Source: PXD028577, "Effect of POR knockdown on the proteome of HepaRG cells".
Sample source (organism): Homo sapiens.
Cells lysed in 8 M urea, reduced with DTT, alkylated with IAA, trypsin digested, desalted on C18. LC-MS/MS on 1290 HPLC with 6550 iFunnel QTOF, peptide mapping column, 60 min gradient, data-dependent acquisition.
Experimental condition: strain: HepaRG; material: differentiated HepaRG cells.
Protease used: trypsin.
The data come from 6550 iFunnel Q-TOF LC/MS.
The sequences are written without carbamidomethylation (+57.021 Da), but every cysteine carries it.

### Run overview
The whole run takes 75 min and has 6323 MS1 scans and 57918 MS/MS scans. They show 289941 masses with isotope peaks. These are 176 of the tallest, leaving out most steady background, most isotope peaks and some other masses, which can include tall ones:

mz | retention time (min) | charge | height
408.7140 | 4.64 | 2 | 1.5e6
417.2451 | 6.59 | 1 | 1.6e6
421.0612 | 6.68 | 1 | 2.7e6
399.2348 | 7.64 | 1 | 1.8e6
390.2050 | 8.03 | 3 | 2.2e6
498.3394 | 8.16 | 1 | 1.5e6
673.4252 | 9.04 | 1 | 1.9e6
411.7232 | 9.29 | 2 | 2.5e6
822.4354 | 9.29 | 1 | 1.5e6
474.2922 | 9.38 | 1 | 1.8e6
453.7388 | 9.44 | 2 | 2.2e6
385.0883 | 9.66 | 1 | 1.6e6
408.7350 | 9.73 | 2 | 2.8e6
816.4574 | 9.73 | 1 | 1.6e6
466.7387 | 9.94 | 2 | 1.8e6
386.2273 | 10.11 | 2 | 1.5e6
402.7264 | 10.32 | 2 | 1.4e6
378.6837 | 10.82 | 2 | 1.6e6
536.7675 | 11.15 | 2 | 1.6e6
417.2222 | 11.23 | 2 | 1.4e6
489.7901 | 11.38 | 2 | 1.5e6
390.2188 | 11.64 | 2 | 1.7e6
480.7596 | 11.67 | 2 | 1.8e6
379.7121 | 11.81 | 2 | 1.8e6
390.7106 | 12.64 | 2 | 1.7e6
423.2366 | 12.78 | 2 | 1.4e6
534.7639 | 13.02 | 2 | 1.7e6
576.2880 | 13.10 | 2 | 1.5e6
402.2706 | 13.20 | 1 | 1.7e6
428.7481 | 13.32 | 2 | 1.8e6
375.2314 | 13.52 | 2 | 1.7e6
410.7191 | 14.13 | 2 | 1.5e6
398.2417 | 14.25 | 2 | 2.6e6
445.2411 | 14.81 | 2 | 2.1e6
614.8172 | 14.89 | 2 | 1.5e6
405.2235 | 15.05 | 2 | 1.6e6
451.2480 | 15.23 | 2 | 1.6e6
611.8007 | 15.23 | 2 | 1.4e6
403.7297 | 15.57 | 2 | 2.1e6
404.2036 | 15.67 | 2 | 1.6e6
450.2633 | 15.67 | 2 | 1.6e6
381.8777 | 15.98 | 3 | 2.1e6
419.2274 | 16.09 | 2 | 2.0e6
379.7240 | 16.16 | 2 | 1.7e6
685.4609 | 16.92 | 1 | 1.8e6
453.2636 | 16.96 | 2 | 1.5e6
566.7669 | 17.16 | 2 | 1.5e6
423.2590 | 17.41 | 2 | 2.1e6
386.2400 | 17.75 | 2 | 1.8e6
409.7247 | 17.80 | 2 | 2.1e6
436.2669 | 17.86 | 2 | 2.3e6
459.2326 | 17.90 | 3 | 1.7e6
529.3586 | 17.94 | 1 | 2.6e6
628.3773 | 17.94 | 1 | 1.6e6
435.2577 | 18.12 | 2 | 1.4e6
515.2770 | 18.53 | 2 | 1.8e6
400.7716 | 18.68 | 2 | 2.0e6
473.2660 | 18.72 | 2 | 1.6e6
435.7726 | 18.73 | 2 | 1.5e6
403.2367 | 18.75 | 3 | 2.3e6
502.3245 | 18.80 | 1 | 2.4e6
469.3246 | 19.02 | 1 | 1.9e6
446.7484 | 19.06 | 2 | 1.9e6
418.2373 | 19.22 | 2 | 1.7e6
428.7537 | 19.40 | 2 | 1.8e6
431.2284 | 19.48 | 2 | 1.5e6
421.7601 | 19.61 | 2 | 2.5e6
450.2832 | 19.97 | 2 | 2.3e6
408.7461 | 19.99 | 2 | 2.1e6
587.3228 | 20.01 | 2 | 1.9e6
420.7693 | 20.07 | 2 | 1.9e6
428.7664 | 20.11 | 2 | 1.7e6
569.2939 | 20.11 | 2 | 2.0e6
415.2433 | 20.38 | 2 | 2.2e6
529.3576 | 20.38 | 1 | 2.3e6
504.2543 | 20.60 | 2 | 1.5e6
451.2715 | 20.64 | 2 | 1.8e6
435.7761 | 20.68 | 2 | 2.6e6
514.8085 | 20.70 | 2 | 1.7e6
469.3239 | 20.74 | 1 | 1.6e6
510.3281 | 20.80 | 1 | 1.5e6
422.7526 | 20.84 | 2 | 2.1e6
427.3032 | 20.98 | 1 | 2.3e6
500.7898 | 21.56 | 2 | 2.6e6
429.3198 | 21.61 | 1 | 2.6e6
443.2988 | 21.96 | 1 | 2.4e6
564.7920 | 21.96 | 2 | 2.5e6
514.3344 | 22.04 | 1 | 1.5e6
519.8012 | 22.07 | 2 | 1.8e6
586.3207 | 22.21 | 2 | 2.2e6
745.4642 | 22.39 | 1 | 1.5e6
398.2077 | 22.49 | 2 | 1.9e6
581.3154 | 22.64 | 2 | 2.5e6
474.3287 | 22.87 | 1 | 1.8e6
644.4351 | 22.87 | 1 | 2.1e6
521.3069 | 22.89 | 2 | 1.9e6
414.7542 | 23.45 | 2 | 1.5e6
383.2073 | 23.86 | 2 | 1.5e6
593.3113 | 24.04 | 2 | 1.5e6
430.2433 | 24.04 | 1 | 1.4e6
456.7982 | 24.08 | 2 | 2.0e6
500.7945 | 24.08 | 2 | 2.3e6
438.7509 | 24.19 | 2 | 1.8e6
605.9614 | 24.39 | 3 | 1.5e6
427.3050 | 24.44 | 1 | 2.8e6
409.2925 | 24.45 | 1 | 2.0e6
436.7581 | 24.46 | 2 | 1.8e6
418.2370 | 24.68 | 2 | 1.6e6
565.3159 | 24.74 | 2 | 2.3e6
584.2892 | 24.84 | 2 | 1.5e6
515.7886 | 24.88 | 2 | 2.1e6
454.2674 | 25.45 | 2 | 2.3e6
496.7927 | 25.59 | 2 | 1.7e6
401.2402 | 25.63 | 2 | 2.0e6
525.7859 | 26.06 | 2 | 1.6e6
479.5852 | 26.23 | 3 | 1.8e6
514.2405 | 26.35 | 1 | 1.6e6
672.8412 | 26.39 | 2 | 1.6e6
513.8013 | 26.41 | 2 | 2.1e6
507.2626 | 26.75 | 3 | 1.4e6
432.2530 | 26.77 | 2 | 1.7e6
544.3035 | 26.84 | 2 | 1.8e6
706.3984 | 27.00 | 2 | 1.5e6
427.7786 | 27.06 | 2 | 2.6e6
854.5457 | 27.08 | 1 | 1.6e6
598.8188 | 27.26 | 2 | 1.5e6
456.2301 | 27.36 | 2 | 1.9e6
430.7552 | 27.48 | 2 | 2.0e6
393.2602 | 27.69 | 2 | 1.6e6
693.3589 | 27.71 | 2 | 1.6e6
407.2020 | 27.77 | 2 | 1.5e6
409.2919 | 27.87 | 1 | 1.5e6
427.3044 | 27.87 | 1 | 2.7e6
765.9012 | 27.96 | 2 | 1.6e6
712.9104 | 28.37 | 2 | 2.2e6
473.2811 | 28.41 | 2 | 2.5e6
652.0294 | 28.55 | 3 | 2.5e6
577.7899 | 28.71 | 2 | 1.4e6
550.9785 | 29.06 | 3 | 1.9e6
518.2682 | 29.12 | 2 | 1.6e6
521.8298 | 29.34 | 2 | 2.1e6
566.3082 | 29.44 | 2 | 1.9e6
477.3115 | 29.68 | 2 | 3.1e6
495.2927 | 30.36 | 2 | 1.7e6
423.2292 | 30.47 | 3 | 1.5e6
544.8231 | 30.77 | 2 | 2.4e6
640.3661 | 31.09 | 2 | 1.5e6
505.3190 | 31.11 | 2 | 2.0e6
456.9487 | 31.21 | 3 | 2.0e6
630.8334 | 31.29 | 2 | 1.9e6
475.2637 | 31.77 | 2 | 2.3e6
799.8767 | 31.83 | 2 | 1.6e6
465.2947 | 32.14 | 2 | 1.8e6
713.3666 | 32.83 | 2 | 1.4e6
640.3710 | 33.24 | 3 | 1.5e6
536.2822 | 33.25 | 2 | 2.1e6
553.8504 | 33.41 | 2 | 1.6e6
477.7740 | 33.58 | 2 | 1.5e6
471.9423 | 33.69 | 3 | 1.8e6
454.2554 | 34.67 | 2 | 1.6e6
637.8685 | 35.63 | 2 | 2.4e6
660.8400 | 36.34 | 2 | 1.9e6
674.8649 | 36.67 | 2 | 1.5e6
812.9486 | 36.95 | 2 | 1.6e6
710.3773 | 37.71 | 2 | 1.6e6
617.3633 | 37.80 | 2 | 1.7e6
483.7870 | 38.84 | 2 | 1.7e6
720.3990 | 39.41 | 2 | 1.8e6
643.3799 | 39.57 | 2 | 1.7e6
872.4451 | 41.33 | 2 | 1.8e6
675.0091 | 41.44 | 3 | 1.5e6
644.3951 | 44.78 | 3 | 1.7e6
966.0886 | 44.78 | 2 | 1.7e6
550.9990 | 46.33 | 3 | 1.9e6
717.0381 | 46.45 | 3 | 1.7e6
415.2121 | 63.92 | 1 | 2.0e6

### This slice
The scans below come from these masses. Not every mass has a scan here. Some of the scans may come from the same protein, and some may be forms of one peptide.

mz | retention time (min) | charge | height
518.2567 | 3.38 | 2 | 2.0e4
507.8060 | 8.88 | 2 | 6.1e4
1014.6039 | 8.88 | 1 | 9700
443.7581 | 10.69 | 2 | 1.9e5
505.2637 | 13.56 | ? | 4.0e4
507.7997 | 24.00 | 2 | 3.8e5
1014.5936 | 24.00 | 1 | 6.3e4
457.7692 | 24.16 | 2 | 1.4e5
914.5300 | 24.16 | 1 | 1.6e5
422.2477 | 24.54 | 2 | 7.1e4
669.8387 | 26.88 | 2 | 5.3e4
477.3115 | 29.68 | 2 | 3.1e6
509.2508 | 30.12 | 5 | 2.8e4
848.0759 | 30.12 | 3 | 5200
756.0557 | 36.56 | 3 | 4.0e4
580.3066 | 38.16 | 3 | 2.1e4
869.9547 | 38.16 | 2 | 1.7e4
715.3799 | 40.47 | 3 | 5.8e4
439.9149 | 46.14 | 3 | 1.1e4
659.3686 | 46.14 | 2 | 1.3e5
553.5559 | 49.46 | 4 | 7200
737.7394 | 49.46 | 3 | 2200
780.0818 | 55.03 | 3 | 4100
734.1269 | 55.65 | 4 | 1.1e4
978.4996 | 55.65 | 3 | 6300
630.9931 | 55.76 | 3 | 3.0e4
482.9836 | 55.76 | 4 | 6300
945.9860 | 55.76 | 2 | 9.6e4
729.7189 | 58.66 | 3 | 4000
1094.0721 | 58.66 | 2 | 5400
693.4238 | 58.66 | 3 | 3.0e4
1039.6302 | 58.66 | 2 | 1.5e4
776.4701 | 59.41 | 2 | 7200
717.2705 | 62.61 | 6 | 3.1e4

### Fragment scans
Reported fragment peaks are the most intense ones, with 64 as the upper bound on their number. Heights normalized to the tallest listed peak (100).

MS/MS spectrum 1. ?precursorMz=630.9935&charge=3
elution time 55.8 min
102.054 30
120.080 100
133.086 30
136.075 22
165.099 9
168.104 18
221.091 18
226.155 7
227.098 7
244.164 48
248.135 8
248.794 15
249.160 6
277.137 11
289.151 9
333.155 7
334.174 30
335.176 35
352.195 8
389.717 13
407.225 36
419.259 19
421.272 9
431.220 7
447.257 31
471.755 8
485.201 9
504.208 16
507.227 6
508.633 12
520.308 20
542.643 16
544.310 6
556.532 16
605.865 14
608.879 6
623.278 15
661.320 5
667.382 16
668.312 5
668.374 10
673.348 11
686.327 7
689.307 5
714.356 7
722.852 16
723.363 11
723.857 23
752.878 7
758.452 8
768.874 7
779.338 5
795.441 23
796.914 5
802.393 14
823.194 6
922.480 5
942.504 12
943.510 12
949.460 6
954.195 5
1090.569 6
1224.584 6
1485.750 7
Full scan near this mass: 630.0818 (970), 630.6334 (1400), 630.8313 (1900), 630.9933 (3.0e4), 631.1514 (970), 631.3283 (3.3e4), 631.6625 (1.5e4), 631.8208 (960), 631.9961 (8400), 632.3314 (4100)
Fragment annotation:
| m/z | ion |
|---|---|
| 244.164 | y2+ |
| 407.225 | y3+ |
| 520.308 | y4+ |
| 667.382 | y5+ |
| 795.441 | y6+ |
| 942.504 | y7+ |
| 471.755 | y7++ |
| 722.852 | y11++ |
| 221.091 | b2+ |
| 334.174 | b3+ |
| 447.257 | b4+ |
| 544.310 | b5+ |
| 673.348 | b6+ |
| 802.393 | b7+ |
| 949.460 | b8+ |
| 1224.584 | b10+ |
| 226.155 | y2-H2O+ |
| 419.259 | a4+ |
| 102.054 | immonium E |
| 120.080 | immonium F |
| 136.075 | immonium Y |
| 943.510 | y7+ isotope |
Sequence: YGLIPEEFFQFLYPK
P(correct): 0.99
Close rivals: none

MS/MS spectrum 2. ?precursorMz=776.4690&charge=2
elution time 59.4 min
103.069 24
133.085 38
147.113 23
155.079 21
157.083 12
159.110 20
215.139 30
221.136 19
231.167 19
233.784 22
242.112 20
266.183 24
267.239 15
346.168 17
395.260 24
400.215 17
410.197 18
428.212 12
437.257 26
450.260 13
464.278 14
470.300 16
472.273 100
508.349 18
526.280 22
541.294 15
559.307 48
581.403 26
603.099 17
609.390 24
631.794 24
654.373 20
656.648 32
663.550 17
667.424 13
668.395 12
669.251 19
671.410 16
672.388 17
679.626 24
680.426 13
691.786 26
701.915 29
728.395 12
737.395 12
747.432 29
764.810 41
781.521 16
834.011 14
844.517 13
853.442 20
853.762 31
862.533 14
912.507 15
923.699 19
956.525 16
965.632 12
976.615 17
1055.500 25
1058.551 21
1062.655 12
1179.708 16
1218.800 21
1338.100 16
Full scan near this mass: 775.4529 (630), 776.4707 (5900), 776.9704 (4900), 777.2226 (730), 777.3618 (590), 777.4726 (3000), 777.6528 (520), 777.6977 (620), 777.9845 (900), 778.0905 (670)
Fragment annotation:
| m/z | ion |
|---|---|
| 231.167 | y2+ |
| 472.273 | y5+ |
| 559.307 | y6+ |
| 672.388 | y7+ |
| 215.139 | b2+ |
| 609.390 | b6+ |
| 680.426 | b7+ |
| 541.294 | y6-H2O+ |
| 654.373 | y7-H2O+ |
| 862.533 | b9-H2O+ |
| 1062.655 | b11-H2O+ |
| 242.112 | internal SPG |
| 395.260 | internal LAPL |
Sequence: TLAPLLASLLSPGSVL
P(correct): 0.90
Close rivals: none

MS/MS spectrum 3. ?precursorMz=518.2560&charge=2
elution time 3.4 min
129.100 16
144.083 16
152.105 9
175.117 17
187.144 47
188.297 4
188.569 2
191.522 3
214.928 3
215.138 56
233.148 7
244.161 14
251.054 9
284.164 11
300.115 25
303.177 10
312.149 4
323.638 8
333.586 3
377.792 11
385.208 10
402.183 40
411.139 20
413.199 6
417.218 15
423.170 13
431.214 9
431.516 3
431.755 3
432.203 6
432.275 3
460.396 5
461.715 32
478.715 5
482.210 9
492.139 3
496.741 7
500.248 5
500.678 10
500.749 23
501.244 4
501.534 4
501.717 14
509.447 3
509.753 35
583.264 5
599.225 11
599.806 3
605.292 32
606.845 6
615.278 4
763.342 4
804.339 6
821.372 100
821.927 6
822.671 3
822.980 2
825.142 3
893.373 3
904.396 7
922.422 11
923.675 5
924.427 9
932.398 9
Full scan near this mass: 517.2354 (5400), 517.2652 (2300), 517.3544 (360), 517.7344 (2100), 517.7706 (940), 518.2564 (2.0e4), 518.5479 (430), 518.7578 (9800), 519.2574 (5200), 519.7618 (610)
Fragment annotation:
| m/z | ion |
|---|---|
| 175.117 | y1+ |
| 303.177 | y2+ |
| 417.218 | y3+ |
| 605.292 | y5+ |
| 821.372 | y7+ |
| 922.422 | y8+ |
| 461.715 | y8++ |
| 215.138 | b2+ |
| 431.214 | b4+ |
| 500.248 | y4-H2O+ |
| 501.244 | y4-NH3+ |
| 804.339 | y7-NH3+ |
| 402.183 | y7-H2O++ |
| 904.396 | y8-H2O+ |
| 284.164 | b3-H2O+ |
| 413.199 | b4-H2O+ |
| 187.144 | a2+ |
Sequence: LTSESTNQR
P(correct): 0.99
Close rivals: none

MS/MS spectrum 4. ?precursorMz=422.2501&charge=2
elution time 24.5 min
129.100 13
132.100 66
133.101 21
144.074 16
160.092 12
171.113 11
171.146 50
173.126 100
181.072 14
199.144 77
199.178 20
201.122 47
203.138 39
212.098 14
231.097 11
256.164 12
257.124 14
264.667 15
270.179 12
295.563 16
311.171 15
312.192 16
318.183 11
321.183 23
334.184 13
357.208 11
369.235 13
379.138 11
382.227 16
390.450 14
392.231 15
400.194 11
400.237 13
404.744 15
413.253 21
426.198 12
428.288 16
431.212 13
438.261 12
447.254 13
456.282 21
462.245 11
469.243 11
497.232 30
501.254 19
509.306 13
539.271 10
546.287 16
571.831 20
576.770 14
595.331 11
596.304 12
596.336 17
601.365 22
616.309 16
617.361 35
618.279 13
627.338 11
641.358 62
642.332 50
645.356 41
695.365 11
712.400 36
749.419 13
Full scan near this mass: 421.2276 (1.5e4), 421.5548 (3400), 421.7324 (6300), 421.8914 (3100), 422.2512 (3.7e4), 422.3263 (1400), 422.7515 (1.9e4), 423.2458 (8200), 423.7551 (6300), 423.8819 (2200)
Fragment annotation:
| m/z | ion |
|---|---|
| 132.100 | y1+ |
| 203.138 | y2+ |
| 645.356 | y7+ |
| 199.144 | b2+ |
| 357.208 | b4+ |
| 456.282 | b5+ |
| 641.358 | b7+ |
| 712.400 | b8+ |
| 627.338 | y7-H2O+ |
| 509.306 | b6-H2O+ |
| 695.365 | b8-NH3+ |
| 171.146 | a2+ |
| 428.288 | a5+ |
| 257.124 | internal ANA |
Sequence: VVTGVANAL
P(correct): 0.95
Close rivals: none

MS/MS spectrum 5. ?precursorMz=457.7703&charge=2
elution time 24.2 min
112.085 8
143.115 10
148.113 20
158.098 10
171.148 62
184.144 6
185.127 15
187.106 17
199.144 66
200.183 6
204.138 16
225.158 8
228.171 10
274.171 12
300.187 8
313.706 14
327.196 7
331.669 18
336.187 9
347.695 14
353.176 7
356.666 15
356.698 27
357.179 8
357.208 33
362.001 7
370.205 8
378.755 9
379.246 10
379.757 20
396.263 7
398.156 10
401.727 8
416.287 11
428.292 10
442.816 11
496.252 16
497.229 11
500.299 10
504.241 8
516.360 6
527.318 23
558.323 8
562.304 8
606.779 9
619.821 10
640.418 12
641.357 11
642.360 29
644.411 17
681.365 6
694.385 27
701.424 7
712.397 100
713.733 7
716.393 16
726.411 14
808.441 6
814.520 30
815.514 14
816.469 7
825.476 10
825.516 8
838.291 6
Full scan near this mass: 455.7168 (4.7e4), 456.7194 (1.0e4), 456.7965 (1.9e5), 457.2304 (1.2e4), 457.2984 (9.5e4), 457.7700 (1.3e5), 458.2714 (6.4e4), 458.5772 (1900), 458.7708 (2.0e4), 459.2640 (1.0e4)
Against scan 4, this peptide measures about 71.04 Da heavier. Shared peaks include scan 4's b2+, b4+, b7+ and b8+. Shifted by that mass: that scan's b5+ to 527.318 (b6+ here), y2+ to 274.171 (y3+ here), y7+ to 716.393 (y8+ here).
Fragment annotation:
| m/z | ion |
|---|---|
| 274.171 | y3+ |
| 558.323 | y6+ |
| 716.393 | y8+ |
| 199.144 | b2+ |
| 300.187 | b3+ |
| 357.208 | b4+ |
| 527.318 | b6+ |
| 641.357 | b7+ |
| 712.397 | b8+ |
| 825.476 | b9+ |
| 185.127 | y2-H2O+ |
| 370.205 | y4-H2O+ |
| 694.385 | b8-H2O+ |
| 808.441 | b9-NH3+ |
| 171.148 | a2+ |
Sequence: VVTGVANALA
P(correct): 0.99
Close rivals: none

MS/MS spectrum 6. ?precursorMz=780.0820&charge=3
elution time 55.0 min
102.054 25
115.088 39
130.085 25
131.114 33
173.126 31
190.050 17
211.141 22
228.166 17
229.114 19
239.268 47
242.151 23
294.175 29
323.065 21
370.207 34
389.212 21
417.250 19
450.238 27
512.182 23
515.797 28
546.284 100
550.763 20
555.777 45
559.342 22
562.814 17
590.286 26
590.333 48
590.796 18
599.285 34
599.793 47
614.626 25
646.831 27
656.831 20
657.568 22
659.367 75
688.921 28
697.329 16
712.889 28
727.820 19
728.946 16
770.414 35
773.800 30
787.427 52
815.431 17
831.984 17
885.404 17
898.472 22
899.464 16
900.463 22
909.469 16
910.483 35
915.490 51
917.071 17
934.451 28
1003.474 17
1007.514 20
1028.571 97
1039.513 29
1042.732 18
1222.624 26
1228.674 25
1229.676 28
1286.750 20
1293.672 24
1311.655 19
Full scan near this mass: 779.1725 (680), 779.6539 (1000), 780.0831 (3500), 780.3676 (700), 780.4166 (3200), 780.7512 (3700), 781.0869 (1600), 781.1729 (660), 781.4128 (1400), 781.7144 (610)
Fragment annotation: -
Sequence: unidentified

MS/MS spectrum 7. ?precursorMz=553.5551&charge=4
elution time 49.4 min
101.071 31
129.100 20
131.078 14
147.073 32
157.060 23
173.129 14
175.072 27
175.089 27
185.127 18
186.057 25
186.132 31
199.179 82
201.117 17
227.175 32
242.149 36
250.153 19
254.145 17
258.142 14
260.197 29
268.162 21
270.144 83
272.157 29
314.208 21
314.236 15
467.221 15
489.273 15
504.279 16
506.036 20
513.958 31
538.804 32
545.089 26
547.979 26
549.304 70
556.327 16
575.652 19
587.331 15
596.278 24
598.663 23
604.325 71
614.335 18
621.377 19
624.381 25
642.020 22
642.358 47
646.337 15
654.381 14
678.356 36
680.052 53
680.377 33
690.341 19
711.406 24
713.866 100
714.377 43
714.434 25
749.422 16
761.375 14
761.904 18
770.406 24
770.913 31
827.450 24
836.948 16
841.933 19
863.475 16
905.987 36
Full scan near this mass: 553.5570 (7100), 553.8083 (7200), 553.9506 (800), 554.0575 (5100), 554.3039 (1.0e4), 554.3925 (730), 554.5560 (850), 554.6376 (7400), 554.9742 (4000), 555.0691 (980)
Fragment annotation:
| m/z | ion |
|---|---|
| 260.197 | y2+ |
| 624.381 | y6+ |
| 678.356 | y12++ |
| 713.866 | y13++ |
| 770.406 | y14++ |
| 905.987 | y17++ |
| 604.325 | y17+++ |
| 642.020 | y18+++ |
| 175.072 | b2+ |
| 129.100 | y1-H2O+ |
| 314.208 | y3-NH3+ |
| 761.904 | y14-NH3++ |
| 157.060 | b2-H2O+ |
| 270.144 | b3-H2O+ |
| 654.381 | b7-H2O+ |
| 549.304 | parent-NH3++++ |
| 642.358 | y18+++ isotope |
| 770.913 | y14++ isotope |
Sequence: SSLLSALLAEMDKVEGHVAIK
P(correct): 0.90
Close rivals: none

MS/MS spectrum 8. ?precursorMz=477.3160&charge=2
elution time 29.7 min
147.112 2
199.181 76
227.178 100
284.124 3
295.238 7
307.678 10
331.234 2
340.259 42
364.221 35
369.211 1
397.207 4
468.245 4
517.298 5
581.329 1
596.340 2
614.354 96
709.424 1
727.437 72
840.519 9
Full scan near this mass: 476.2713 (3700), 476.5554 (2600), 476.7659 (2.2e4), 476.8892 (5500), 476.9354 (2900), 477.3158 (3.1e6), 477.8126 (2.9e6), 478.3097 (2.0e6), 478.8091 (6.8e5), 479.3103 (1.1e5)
Fragment annotation:
| m/z | ion |
|---|---|
| 147.112 | y1+ |
| 517.298 | y4+ |
| 614.354 | y5+ |
| 307.678 | y5++ |
| 727.437 | y6+ |
| 364.221 | y6++ |
| 840.519 | y7+ |
| 227.178 | b2+ |
| 340.259 | b3+ |
| 199.181 | a2+ |
Sequence: LILPNKQK
P(correct): 0.85
Close rivals: none

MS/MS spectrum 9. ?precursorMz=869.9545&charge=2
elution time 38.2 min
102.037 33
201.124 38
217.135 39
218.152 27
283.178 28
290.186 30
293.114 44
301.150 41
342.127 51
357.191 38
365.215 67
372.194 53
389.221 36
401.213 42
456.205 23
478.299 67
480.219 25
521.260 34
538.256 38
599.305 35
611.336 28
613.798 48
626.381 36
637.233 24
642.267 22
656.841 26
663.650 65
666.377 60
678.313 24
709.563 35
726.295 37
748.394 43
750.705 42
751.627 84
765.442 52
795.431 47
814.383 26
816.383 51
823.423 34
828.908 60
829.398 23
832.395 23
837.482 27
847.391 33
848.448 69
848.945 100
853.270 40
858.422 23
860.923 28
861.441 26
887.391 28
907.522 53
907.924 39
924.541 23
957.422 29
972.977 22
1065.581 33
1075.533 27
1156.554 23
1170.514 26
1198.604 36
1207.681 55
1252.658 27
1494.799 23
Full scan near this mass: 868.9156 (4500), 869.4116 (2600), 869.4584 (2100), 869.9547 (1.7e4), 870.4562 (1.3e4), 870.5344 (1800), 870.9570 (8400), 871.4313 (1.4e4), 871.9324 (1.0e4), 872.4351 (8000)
Fragment annotation:
| m/z | ion |
|---|---|
| 218.152 | y2+ |
| 365.215 | y3+ |
| 478.299 | y4+ |
| 666.377 | y6+ |
| 765.442 | y7+ |
| 907.522 | y9+ |
| 1207.681 | y11+ |
| 1494.799 | y14+ |
| 832.395 | b7+ |
| 201.124 | y2-NH3+ |
| 795.431 | y15-H2O++ |
| 814.383 | b7-H2O+ |
| 957.422 | b9-NH3+ |
| 1156.554 | b11-H2O+ |
| 217.135 | a2+ |
| 861.441 | parent-NH3++ |
Sequence: MLSAEEK[+43.0058]AAVTSLFAK
P(correct): 0.90
Close rivals: none

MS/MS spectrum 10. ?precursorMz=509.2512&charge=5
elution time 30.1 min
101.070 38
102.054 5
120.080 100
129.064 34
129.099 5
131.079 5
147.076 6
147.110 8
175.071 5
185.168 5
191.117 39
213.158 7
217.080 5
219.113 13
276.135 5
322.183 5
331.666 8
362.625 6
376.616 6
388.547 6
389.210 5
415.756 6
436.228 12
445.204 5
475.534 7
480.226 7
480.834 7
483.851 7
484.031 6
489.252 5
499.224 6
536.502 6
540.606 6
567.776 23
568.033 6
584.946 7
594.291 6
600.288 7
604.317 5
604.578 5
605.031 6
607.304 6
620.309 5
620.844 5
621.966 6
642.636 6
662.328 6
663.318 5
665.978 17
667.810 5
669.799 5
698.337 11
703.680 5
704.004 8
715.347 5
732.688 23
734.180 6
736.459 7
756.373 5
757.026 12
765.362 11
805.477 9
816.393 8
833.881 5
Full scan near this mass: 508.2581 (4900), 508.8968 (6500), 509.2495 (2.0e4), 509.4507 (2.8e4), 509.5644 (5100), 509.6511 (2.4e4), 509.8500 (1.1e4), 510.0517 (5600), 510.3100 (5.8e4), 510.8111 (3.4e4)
Fragment annotation:
| m/z | ion |
|---|---|
| 322.183 | y2+ |
| 436.228 | y3+ |
| 662.328 | y5+ |
| 331.666 | y5++ |
| 833.881 | y13++ |
| 665.978 | y16+++ |
| 703.680 | y17+++ |
| 732.688 | y18+++ |
| 756.373 | y19+++ |
| 129.064 | b2+ |
| 276.135 | b3+ |
| 765.362 | b14++ |
| 101.070 | a2+ |
| 191.117 | internal AF-CO |
| 217.080 | internal SE |
| 219.113 | internal AF |
| 102.054 | immonium E |
| 120.080 | immonium F |
Sequence: GAFASLSELHCDKLHVDPENFR
P(correct): 0.90
Close rivals: none

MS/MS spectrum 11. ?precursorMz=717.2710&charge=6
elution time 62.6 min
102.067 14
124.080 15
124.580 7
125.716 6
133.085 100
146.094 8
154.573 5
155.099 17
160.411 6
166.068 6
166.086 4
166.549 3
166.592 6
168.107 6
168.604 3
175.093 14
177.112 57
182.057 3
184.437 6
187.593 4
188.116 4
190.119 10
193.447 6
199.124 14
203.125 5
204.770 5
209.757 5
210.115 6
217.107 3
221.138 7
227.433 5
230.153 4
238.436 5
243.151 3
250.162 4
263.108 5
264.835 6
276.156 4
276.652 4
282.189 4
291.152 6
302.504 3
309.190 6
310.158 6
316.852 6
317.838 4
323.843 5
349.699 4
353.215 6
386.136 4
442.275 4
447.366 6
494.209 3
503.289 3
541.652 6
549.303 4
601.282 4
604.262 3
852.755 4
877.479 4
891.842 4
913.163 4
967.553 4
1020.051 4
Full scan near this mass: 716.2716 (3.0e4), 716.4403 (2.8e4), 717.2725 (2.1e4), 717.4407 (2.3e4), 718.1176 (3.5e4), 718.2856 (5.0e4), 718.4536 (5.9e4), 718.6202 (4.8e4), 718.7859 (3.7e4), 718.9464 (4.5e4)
Fragment annotation: -
Sequence: none found

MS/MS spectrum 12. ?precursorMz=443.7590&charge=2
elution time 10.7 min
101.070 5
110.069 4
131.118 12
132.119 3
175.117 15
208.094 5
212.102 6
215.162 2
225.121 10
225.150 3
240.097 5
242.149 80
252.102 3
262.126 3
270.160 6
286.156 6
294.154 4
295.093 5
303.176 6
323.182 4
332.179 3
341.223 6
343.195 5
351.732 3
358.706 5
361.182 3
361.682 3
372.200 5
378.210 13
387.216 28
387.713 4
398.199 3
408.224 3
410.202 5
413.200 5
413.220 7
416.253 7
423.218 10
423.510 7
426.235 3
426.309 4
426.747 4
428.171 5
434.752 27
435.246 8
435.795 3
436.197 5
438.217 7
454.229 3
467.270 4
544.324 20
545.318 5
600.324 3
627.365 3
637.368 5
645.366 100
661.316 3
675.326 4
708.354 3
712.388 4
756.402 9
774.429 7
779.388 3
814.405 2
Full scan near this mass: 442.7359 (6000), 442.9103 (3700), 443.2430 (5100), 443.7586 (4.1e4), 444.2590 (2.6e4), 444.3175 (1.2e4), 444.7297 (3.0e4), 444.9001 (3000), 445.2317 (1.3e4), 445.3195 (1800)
Fragment annotation:
| m/z | ion |
|---|---|
| 175.117 | y1+ |
| 303.176 | y2+ |
| 416.253 | y3+ |
| 544.324 | y4+ |
| 645.366 | y5+ |
| 323.182 | y5++ |
| 387.216 | y6++ |
| 242.149 | b2+ |
| 343.195 | b3+ |
| 712.388 | b6+ |
| 286.156 | y2-NH3+ |
| 627.365 | y5-H2O+ |
| 756.402 | y6-NH3+ |
| 378.210 | y6-H2O++ |
| 225.121 | b2-NH3+ |
| 454.229 | b4-NH3+ |
| 434.752 | parent-H2O++ |
| 435.246 | parent-NH3++ |
| 101.070 | immonium Q |
Sequence: IQTQLQR
P(correct): 0.99
Close rivals: none

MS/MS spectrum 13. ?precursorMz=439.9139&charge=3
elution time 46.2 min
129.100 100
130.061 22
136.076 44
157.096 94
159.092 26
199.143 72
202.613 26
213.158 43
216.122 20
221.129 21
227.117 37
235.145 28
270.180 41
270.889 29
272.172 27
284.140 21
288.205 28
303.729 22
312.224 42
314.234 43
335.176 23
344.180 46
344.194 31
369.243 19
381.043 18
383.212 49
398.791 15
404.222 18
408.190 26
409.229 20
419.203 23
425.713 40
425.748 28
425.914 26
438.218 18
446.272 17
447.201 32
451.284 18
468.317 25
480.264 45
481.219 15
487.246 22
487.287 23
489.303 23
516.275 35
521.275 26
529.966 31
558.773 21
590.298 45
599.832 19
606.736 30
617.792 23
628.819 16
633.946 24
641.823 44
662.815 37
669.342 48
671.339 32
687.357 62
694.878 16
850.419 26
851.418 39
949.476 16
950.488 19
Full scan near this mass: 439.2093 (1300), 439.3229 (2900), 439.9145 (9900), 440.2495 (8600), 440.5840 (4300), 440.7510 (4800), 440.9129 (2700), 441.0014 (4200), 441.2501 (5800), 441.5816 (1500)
Fragment annotation:
| m/z | ion |
|---|---|
| 404.222 | y3+ |
| 202.613 | y3++ |
| 590.298 | y4+ |
| 687.357 | y5+ |
| 344.180 | y5++ |
| 850.419 | y6+ |
| 425.713 | y6++ |
| 949.476 | y7+ |
| 157.096 | b1+ |
| 270.180 | b2+ |
| 369.243 | b3+ |
| 468.317 | b4+ |
| 669.342 | y5-H2O+ |
| 335.176 | y5-H2O++ |
| 516.275 | y8-NH3++ |
| 129.100 | a1+ |
| 312.224 | internal LVV |
| 447.201 | internal YPW |
| 136.076 | immonium Y |
| 159.092 | immonium W |
| 950.488 | y7+ isotope |
Sequence: [+43.0058]-LLVVYPWTQR
P(correct): 0.85
Close rivals: none

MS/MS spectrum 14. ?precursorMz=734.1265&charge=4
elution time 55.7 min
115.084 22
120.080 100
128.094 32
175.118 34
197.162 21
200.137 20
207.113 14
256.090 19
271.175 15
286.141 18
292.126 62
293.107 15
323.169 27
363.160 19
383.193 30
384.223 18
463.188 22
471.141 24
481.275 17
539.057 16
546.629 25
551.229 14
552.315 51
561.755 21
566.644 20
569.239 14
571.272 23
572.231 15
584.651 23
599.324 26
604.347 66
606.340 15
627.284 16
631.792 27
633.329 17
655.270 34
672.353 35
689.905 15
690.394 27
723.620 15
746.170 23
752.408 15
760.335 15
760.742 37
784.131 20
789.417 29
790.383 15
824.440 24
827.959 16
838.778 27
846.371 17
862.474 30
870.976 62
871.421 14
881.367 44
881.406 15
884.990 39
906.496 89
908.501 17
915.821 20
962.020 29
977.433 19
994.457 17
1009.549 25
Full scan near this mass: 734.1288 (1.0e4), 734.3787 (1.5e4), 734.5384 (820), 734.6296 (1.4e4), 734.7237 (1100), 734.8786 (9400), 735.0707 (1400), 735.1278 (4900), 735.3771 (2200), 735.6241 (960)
Fragment annotation:
| m/z | ion |
|---|---|
| 175.118 | y1+ |
| 752.408 | y7+ |
| 908.501 | y9+ |
| 1009.549 | y10+ |
| 604.347 | y12++ |
| 689.905 | y13++ |
| 870.976 | y16++ |
| 906.496 | y17++ |
| 789.417 | y22+++ |
| 292.126 | b3+ |
| 655.270 | b6+ |
| 881.367 | b8+ |
| 994.457 | b9+ |
| 862.474 | y16-NH3++ |
| 962.020 | y18-NH3++ |
| 120.080 | immonium F |
Sequence: FGSEFSPELQASFQK[+43.0058]VVTGVANALAHR
P(correct): 0.85
Close rivals: none

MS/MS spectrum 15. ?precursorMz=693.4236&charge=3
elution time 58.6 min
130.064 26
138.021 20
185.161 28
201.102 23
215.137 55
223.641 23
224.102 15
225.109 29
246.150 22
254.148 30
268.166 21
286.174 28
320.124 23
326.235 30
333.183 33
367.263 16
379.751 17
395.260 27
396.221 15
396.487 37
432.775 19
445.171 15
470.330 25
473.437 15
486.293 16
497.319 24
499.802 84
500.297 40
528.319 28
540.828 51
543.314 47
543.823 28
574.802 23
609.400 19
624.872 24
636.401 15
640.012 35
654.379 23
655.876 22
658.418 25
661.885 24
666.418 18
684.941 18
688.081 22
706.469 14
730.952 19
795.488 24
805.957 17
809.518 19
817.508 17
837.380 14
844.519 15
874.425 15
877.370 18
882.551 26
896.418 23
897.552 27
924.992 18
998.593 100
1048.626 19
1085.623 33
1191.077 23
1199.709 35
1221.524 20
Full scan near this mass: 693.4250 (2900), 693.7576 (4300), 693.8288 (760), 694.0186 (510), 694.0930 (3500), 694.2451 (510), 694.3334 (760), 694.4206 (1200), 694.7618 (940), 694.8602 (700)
Compared with scan 2, the neutral mass is about 526.33 Da heavier. Shared peaks include that scan's b2+ and b6+. Moved by the same mass: scan 2's y5+ to 998.593 (y10+ here), y6+ to 1085.623 (y11+ here).
Fragment annotation:
| m/z | ion |
|---|---|
| 246.150 | y2+ |
| 333.183 | y3+ |
| 223.641 | y4++ |
| 658.418 | y6+ |
| 844.519 | y8+ |
| 998.593 | y10+ |
| 499.802 | y10++ |
| 1085.623 | y11+ |
| 543.314 | y11++ |
| 215.137 | b2+ |
| 286.174 | b3+ |
| 609.400 | b6+ |
| 528.319 | y5-NH3+ |
| 268.166 | b3-H2O+ |
| 395.260 | internal LAPL |
Sequence: TLAPLLASLLSPGSVLVLSAR
P(correct): 0.90
Close rivals: none

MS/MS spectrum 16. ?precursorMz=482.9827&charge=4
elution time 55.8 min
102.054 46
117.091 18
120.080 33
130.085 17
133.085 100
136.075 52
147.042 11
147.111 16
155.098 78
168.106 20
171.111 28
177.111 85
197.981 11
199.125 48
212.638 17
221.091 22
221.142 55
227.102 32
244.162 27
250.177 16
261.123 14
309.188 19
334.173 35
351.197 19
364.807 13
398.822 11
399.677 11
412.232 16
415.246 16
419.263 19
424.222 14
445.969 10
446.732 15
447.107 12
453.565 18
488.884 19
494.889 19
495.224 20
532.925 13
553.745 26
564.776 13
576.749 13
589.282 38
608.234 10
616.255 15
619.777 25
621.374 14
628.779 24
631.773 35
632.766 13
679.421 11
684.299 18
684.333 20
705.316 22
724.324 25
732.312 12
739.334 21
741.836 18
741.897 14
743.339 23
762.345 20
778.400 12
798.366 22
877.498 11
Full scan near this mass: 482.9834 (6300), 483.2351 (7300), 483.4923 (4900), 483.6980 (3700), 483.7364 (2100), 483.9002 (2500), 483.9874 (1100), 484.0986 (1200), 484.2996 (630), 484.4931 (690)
Fragment annotation:
| m/z | ion |
|---|---|
| 147.111 | y1+ |
| 244.162 | y2+ |
| 628.779 | y9++ |
| 798.366 | y12++ |
| 221.091 | b2+ |
| 334.173 | b3+ |
| 130.085 | y1-NH3+ |
| 778.400 | y6-NH3+ |
| 619.777 | y9-H2O++ |
| 684.299 | y10-H2O++ |
| 102.054 | immonium E |
| 120.080 | immonium F |
| 136.075 | immonium Y |
Sequence: YGLIPEEFFQFLYPK plus a calcium ion in place of two protons (+37.947 Da), site not determined
P(correct): 0.40
Close rivals: none

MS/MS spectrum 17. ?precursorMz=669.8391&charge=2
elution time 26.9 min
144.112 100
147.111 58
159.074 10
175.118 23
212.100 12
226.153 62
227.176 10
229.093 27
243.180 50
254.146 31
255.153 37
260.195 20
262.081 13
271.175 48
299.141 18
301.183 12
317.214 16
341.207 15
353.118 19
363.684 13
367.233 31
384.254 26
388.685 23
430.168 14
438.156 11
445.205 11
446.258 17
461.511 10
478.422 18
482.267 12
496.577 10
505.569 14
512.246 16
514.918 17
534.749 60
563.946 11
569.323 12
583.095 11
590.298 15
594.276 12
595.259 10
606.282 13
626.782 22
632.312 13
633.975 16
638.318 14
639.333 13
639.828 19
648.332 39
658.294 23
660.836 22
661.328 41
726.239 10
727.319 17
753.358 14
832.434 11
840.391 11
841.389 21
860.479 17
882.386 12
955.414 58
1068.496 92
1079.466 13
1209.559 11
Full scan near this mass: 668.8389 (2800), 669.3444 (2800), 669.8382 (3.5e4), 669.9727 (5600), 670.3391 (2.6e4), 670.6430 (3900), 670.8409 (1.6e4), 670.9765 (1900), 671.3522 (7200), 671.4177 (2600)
Fragment annotation:
| m/z | ion |
|---|---|
| 147.111 | y1+ |
| 260.195 | y2+ |
| 317.214 | y3+ |
| 446.258 | y4+ |
| 606.282 | y5+ |
| 753.358 | y6+ |
| 840.391 | y7+ |
| 955.414 | y8+ |
| 1068.496 | y9+ |
| 534.749 | y9++ |
| 271.175 | b2+ |
| 384.254 | b3+ |
| 1079.466 | b9+ |
| 254.146 | b2-NH3+ |
| 367.233 | b3-NH3+ |
| 482.267 | b4-NH3+ |
| 144.112 | a1+ |
| 243.180 | a2+ |
| 660.836 | parent-H2O++ |
| 661.328 | parent-NH3++ |
Sequence: K[+43.0058]VLDSFCEGLK
P(correct): 0.55
Close rivals: [+43.0058]-KVLDSFCEGLK [0.30]
The site of the modification is ambiguous.

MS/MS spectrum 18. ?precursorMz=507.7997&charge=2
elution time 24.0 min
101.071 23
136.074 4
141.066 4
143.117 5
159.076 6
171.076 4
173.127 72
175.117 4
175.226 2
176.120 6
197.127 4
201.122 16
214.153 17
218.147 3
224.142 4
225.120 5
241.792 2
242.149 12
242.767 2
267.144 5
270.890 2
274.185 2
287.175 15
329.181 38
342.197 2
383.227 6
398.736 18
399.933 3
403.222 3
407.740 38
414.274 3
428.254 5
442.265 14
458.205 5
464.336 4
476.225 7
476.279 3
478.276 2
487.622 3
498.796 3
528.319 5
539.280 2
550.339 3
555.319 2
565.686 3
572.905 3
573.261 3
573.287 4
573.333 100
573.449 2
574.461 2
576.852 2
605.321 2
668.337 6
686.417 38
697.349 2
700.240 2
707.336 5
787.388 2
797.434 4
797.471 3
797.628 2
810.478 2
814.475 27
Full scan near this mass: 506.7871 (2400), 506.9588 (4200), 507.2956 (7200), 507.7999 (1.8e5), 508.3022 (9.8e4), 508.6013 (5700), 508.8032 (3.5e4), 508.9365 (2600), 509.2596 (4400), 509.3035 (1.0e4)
Fragment annotation:
| m/z | ion |
|---|---|
| 175.117 | y1+ |
| 274.185 | y2+ |
| 476.279 | y4+ |
| 573.333 | y5+ |
| 686.417 | y6+ |
| 814.475 | y7+ |
| 407.740 | y7++ |
| 201.122 | b2+ |
| 329.181 | b3+ |
| 442.265 | b4+ |
| 555.319 | y5-H2O+ |
| 398.736 | y7-H2O++ |
| 173.127 | a2+ |
| 498.796 | parent-H2O++ |
| 214.153 | internal IQ-CO |
| 242.149 | internal IQ |
| 101.071 | immonium Q |
Sequence: SIQLPTTVR
P(correct): 0.99
Close rivals: none

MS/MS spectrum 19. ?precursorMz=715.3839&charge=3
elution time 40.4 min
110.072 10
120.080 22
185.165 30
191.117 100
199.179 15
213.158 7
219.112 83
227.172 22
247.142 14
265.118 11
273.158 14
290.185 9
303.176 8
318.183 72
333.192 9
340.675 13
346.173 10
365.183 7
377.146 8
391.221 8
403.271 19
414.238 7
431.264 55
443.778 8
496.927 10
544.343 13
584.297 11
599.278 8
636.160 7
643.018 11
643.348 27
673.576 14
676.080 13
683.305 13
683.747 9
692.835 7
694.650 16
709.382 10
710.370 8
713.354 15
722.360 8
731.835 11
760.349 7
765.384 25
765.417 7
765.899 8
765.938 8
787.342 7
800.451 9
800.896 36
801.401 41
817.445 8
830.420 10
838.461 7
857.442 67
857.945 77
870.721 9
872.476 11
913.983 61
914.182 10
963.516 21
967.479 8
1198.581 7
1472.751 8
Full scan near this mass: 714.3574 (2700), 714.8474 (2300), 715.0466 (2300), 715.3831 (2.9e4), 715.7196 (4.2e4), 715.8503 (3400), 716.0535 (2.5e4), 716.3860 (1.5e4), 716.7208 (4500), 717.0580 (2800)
Fragment annotation:
| m/z | ion |
|---|---|
| 830.420 | y7+ |
| 967.479 | y8+ |
| 584.297 | y10++ |
| 765.384 | y13++ |
| 800.896 | y14++ |
| 857.442 | y15++ |
| 913.983 | y16++ |
| 963.516 | y17++ |
| 219.112 | b2+ |
| 318.183 | b3+ |
| 431.264 | b4+ |
| 544.343 | b5+ |
| 713.354 | y12-NH3++ |
| 191.117 | a2+ |
| 290.185 | a3+ |
| 403.271 | a4+ |
| 709.382 | parent-H2O+++ |
| 185.165 | internal VI-CO |
| 199.179 | internal IL-CO |
| 213.158 | internal VI |
| 227.172 | internal IL |
| 247.142 | internal FV |
| 110.072 | immonium H |
| 120.080 | immonium F |
| 801.401 | y14++ isotope |
| 857.945 | y15++ isotope |
Sequence: AFVILASQFLSHDPEQLTK
P(correct): 0.90
Close rivals: none

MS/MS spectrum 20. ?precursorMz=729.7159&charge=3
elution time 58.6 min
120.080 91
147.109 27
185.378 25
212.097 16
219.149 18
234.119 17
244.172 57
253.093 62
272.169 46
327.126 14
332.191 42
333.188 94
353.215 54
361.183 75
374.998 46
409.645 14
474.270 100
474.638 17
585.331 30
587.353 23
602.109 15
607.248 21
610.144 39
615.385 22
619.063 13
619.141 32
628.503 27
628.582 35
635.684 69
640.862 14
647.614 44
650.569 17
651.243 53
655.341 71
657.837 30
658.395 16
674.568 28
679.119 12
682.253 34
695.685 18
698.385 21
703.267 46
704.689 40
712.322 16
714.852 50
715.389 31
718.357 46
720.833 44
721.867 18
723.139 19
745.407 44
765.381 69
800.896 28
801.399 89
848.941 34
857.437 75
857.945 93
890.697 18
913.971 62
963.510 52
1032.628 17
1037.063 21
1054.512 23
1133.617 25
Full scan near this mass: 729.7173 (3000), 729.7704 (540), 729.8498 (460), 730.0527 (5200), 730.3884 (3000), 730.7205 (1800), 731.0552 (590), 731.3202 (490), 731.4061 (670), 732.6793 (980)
Against scan 19, the neutral mass is about 43.00 Da heavier. Recurring here: scan 19's y13++, y14++, y15++ and y17++. Moved by the same mass: that scan's b3+ to 361.183, b4+ to 474.270, b5+ to 587.353.
Fragment annotation:
| m/z | ion |
|---|---|
| 715.389 | y6+ |
| 1054.512 | y9+ |
| 657.837 | y11++ |
| 721.867 | y12++ |
| 765.381 | y13++ |
| 800.896 | y14++ |
| 857.437 | y15++ |
| 963.510 | y17++ |
| 1037.063 | y18++ |
| 361.183 | b3+ |
| 474.270 | b4+ |
| 587.353 | b5+ |
| 658.395 | b6+ |
| 1133.617 | b10+ |
| 913.971 | b16++ |
| 698.385 | y6-NH3+ |
| 848.941 | y15-NH3++ |
| 234.119 | a2+ |
| 333.188 | a3+ |
| 120.080 | immonium F |
| 857.945 | y15++ isotope |
Sequence: [+43.0058]-AFVILASQFLSHDPEQLTK
P(correct): 0.85
Close rivals: none

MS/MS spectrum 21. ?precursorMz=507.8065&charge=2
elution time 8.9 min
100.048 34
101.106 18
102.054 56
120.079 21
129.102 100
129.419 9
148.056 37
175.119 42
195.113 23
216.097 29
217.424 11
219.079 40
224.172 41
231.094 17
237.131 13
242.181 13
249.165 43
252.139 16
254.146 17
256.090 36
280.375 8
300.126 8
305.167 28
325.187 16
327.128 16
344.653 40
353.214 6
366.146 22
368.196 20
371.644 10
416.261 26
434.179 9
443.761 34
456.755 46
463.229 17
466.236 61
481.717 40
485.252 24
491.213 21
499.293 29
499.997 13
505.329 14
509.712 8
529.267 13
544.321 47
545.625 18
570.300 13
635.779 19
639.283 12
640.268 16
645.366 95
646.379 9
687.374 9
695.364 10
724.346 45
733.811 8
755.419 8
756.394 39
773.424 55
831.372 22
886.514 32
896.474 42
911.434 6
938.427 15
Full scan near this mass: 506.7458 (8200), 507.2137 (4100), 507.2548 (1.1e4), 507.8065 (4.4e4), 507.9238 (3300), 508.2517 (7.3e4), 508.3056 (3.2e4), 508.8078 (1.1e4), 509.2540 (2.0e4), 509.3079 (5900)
Against scan 12, this peptide measures about 128.10 Da heavier. Recurring here: scan 12's y1+, y3+, y4+ and y5+.
Fragment annotation:
| m/z | ion |
|---|---|
| 175.119 | y1+ |
| 416.261 | y3+ |
| 544.321 | y4+ |
| 645.366 | y5+ |
| 773.424 | y6+ |
| 886.514 | y7+ |
| 443.761 | y7++ |
| 755.419 | y6-H2O+ |
| 756.394 | y6-NH3+ |
| 224.172 | b2-H2O+ |
| 353.214 | b3-NH3+ |
| 101.106 | a1+ |
| 499.293 | parent-NH3++ |
Sequence: KIQTQLQR
P(correct): 0.99
Close rivals: none

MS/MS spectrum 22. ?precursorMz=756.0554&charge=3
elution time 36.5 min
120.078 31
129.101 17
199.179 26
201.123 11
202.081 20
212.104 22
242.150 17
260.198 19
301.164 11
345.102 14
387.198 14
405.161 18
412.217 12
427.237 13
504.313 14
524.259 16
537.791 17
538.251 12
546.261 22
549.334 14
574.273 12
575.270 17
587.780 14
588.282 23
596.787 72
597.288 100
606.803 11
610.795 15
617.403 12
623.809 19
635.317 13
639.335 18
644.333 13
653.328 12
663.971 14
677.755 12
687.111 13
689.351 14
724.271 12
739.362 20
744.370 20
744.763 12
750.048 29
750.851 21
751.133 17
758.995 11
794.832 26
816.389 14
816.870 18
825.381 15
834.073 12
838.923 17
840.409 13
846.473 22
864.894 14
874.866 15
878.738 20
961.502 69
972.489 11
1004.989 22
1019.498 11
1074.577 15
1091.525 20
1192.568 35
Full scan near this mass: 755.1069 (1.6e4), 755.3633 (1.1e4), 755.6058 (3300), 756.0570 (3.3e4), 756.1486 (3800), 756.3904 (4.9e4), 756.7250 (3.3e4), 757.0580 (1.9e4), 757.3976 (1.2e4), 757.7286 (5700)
Fragment annotation: -
Sequence: unknown

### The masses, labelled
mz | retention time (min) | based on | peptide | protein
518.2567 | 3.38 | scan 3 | LTSESTNQR | TMED4
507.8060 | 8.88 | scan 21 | KIQTQLQR | ANPEP
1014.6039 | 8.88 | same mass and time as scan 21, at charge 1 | KIQTQLQR | ANPEP
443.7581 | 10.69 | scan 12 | IQTQLQR | ANPEP
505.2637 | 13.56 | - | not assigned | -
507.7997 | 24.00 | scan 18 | SIQLPTTVR | ANPEP
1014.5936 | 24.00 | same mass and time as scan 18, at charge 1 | SIQLPTTVR | ANPEP
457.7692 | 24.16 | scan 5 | VVTGVANALA | Hemoglobin fetal subunit beta (P02081) of Bos taurus (or a close relative), a contaminant
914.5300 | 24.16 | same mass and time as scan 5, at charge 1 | VVTGVANALA | Hemoglobin fetal subunit beta (P02081) of Bos taurus (or a close relative), a contaminant
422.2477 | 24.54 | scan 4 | VVTGVANAL | Hemoglobin fetal subunit beta (P02081) of Bos taurus (or a close relative), a contaminant
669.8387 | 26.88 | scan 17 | K[+43.0058]VLDSFCEGLK (site uncertain) | Hemoglobin fetal subunit beta (P02081) of Bos taurus (or a close relative), a contaminant
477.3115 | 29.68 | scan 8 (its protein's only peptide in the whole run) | LILPNKQK | NEK10 (rests on one peptide)
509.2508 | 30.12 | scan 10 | GAFASLSELHCDKLHVDPENFR | Hemoglobin fetal subunit beta (P02081) of Bos taurus (or a close relative), a contaminant
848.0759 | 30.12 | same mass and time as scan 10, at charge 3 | GAFASLSELHCDKLHVDPENFR | Hemoglobin fetal subunit beta (P02081) of Bos taurus (or a close relative), a contaminant
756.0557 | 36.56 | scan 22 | not assigned | -
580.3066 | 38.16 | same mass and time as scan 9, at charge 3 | MLSAEEK[+43.0058]AAVTSLFAK | Hemoglobin fetal subunit beta (P02081) of Bos taurus (or a close relative), a contaminant
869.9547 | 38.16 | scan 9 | MLSAEEK[+43.0058]AAVTSLFAK | Hemoglobin fetal subunit beta (P02081) of Bos taurus (or a close relative), a contaminant
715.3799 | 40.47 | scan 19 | AFVILASQFLSHDPEQLTK | ACSM2B
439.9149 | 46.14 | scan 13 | [+43.0058]-LLVVYPWTQR | Hemoglobin fetal subunit beta (P02081) of Bos taurus (or a close relative), a contaminant
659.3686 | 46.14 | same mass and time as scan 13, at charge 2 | [+43.0058]-LLVVYPWTQR | Hemoglobin fetal subunit beta (P02081) of Bos taurus (or a close relative), a contaminant
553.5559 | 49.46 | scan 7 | SSLLSALLAEMDKVEGHVAIK | ABCC1
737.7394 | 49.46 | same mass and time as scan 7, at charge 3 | SSLLSALLAEMDKVEGHVAIK | ABCC1
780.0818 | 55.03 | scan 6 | not assigned | -
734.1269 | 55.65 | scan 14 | FGSEFSPELQASFQK[+43.0058]VVTGVANALAHR | Hemoglobin fetal subunit beta (P02081) of Bos taurus (or a close relative), a contaminant
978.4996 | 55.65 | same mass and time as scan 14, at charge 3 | FGSEFSPELQASFQK[+43.0058]VVTGVANALAHR | Hemoglobin fetal subunit beta (P02081) of Bos taurus (or a close relative), a contaminant
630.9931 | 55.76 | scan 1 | YGLIPEEFFQFLYPK | ATP5PB
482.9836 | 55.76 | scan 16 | YGLIPEEFFQFLYPK and a calcium ion in place of two protons (+37.947 Da), position not fixed by the fragments (only a guess) | ATP5PB, if the peptide is right
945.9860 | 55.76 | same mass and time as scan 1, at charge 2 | YGLIPEEFFQFLYPK | ATP5PB
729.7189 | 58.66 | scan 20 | [+43.0058]-AFVILASQFLSHDPEQLTK | ACSM2B
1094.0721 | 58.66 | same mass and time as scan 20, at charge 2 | [+43.0058]-AFVILASQFLSHDPEQLTK | ACSM2B
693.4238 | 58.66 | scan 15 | TLAPLLASLLSPGSVLVLSAR | SPR
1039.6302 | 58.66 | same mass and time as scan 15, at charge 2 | TLAPLLASLLSPGSVLVLSAR | SPR
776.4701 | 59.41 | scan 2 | TLAPLLASLLSPGSVL | SPR
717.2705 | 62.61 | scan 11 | not assigned | -

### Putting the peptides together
- Scans 2 and 15: 2 peptides of Sepiapterin reductase (SPR, P35270). These scans cover residues 22-42 of its 261 residues.
- Scans 4, 5, 9, 10, 13, 14 and 17: 7 peptides of Hemoglobin fetal subunit beta (P02081, Bos taurus), a common contaminant. These scans cover residues 1-16, 30-39, 65-75, 82-103 and 117-143 of its 145 residues. 1 of the peptides could also come from a close relative.
- Scans 12, 18 and 21: 3 peptides of Aminopeptidase N (ANPEP, P15144). These scans cover residues 529-537 and 641-648 of its 967 residues.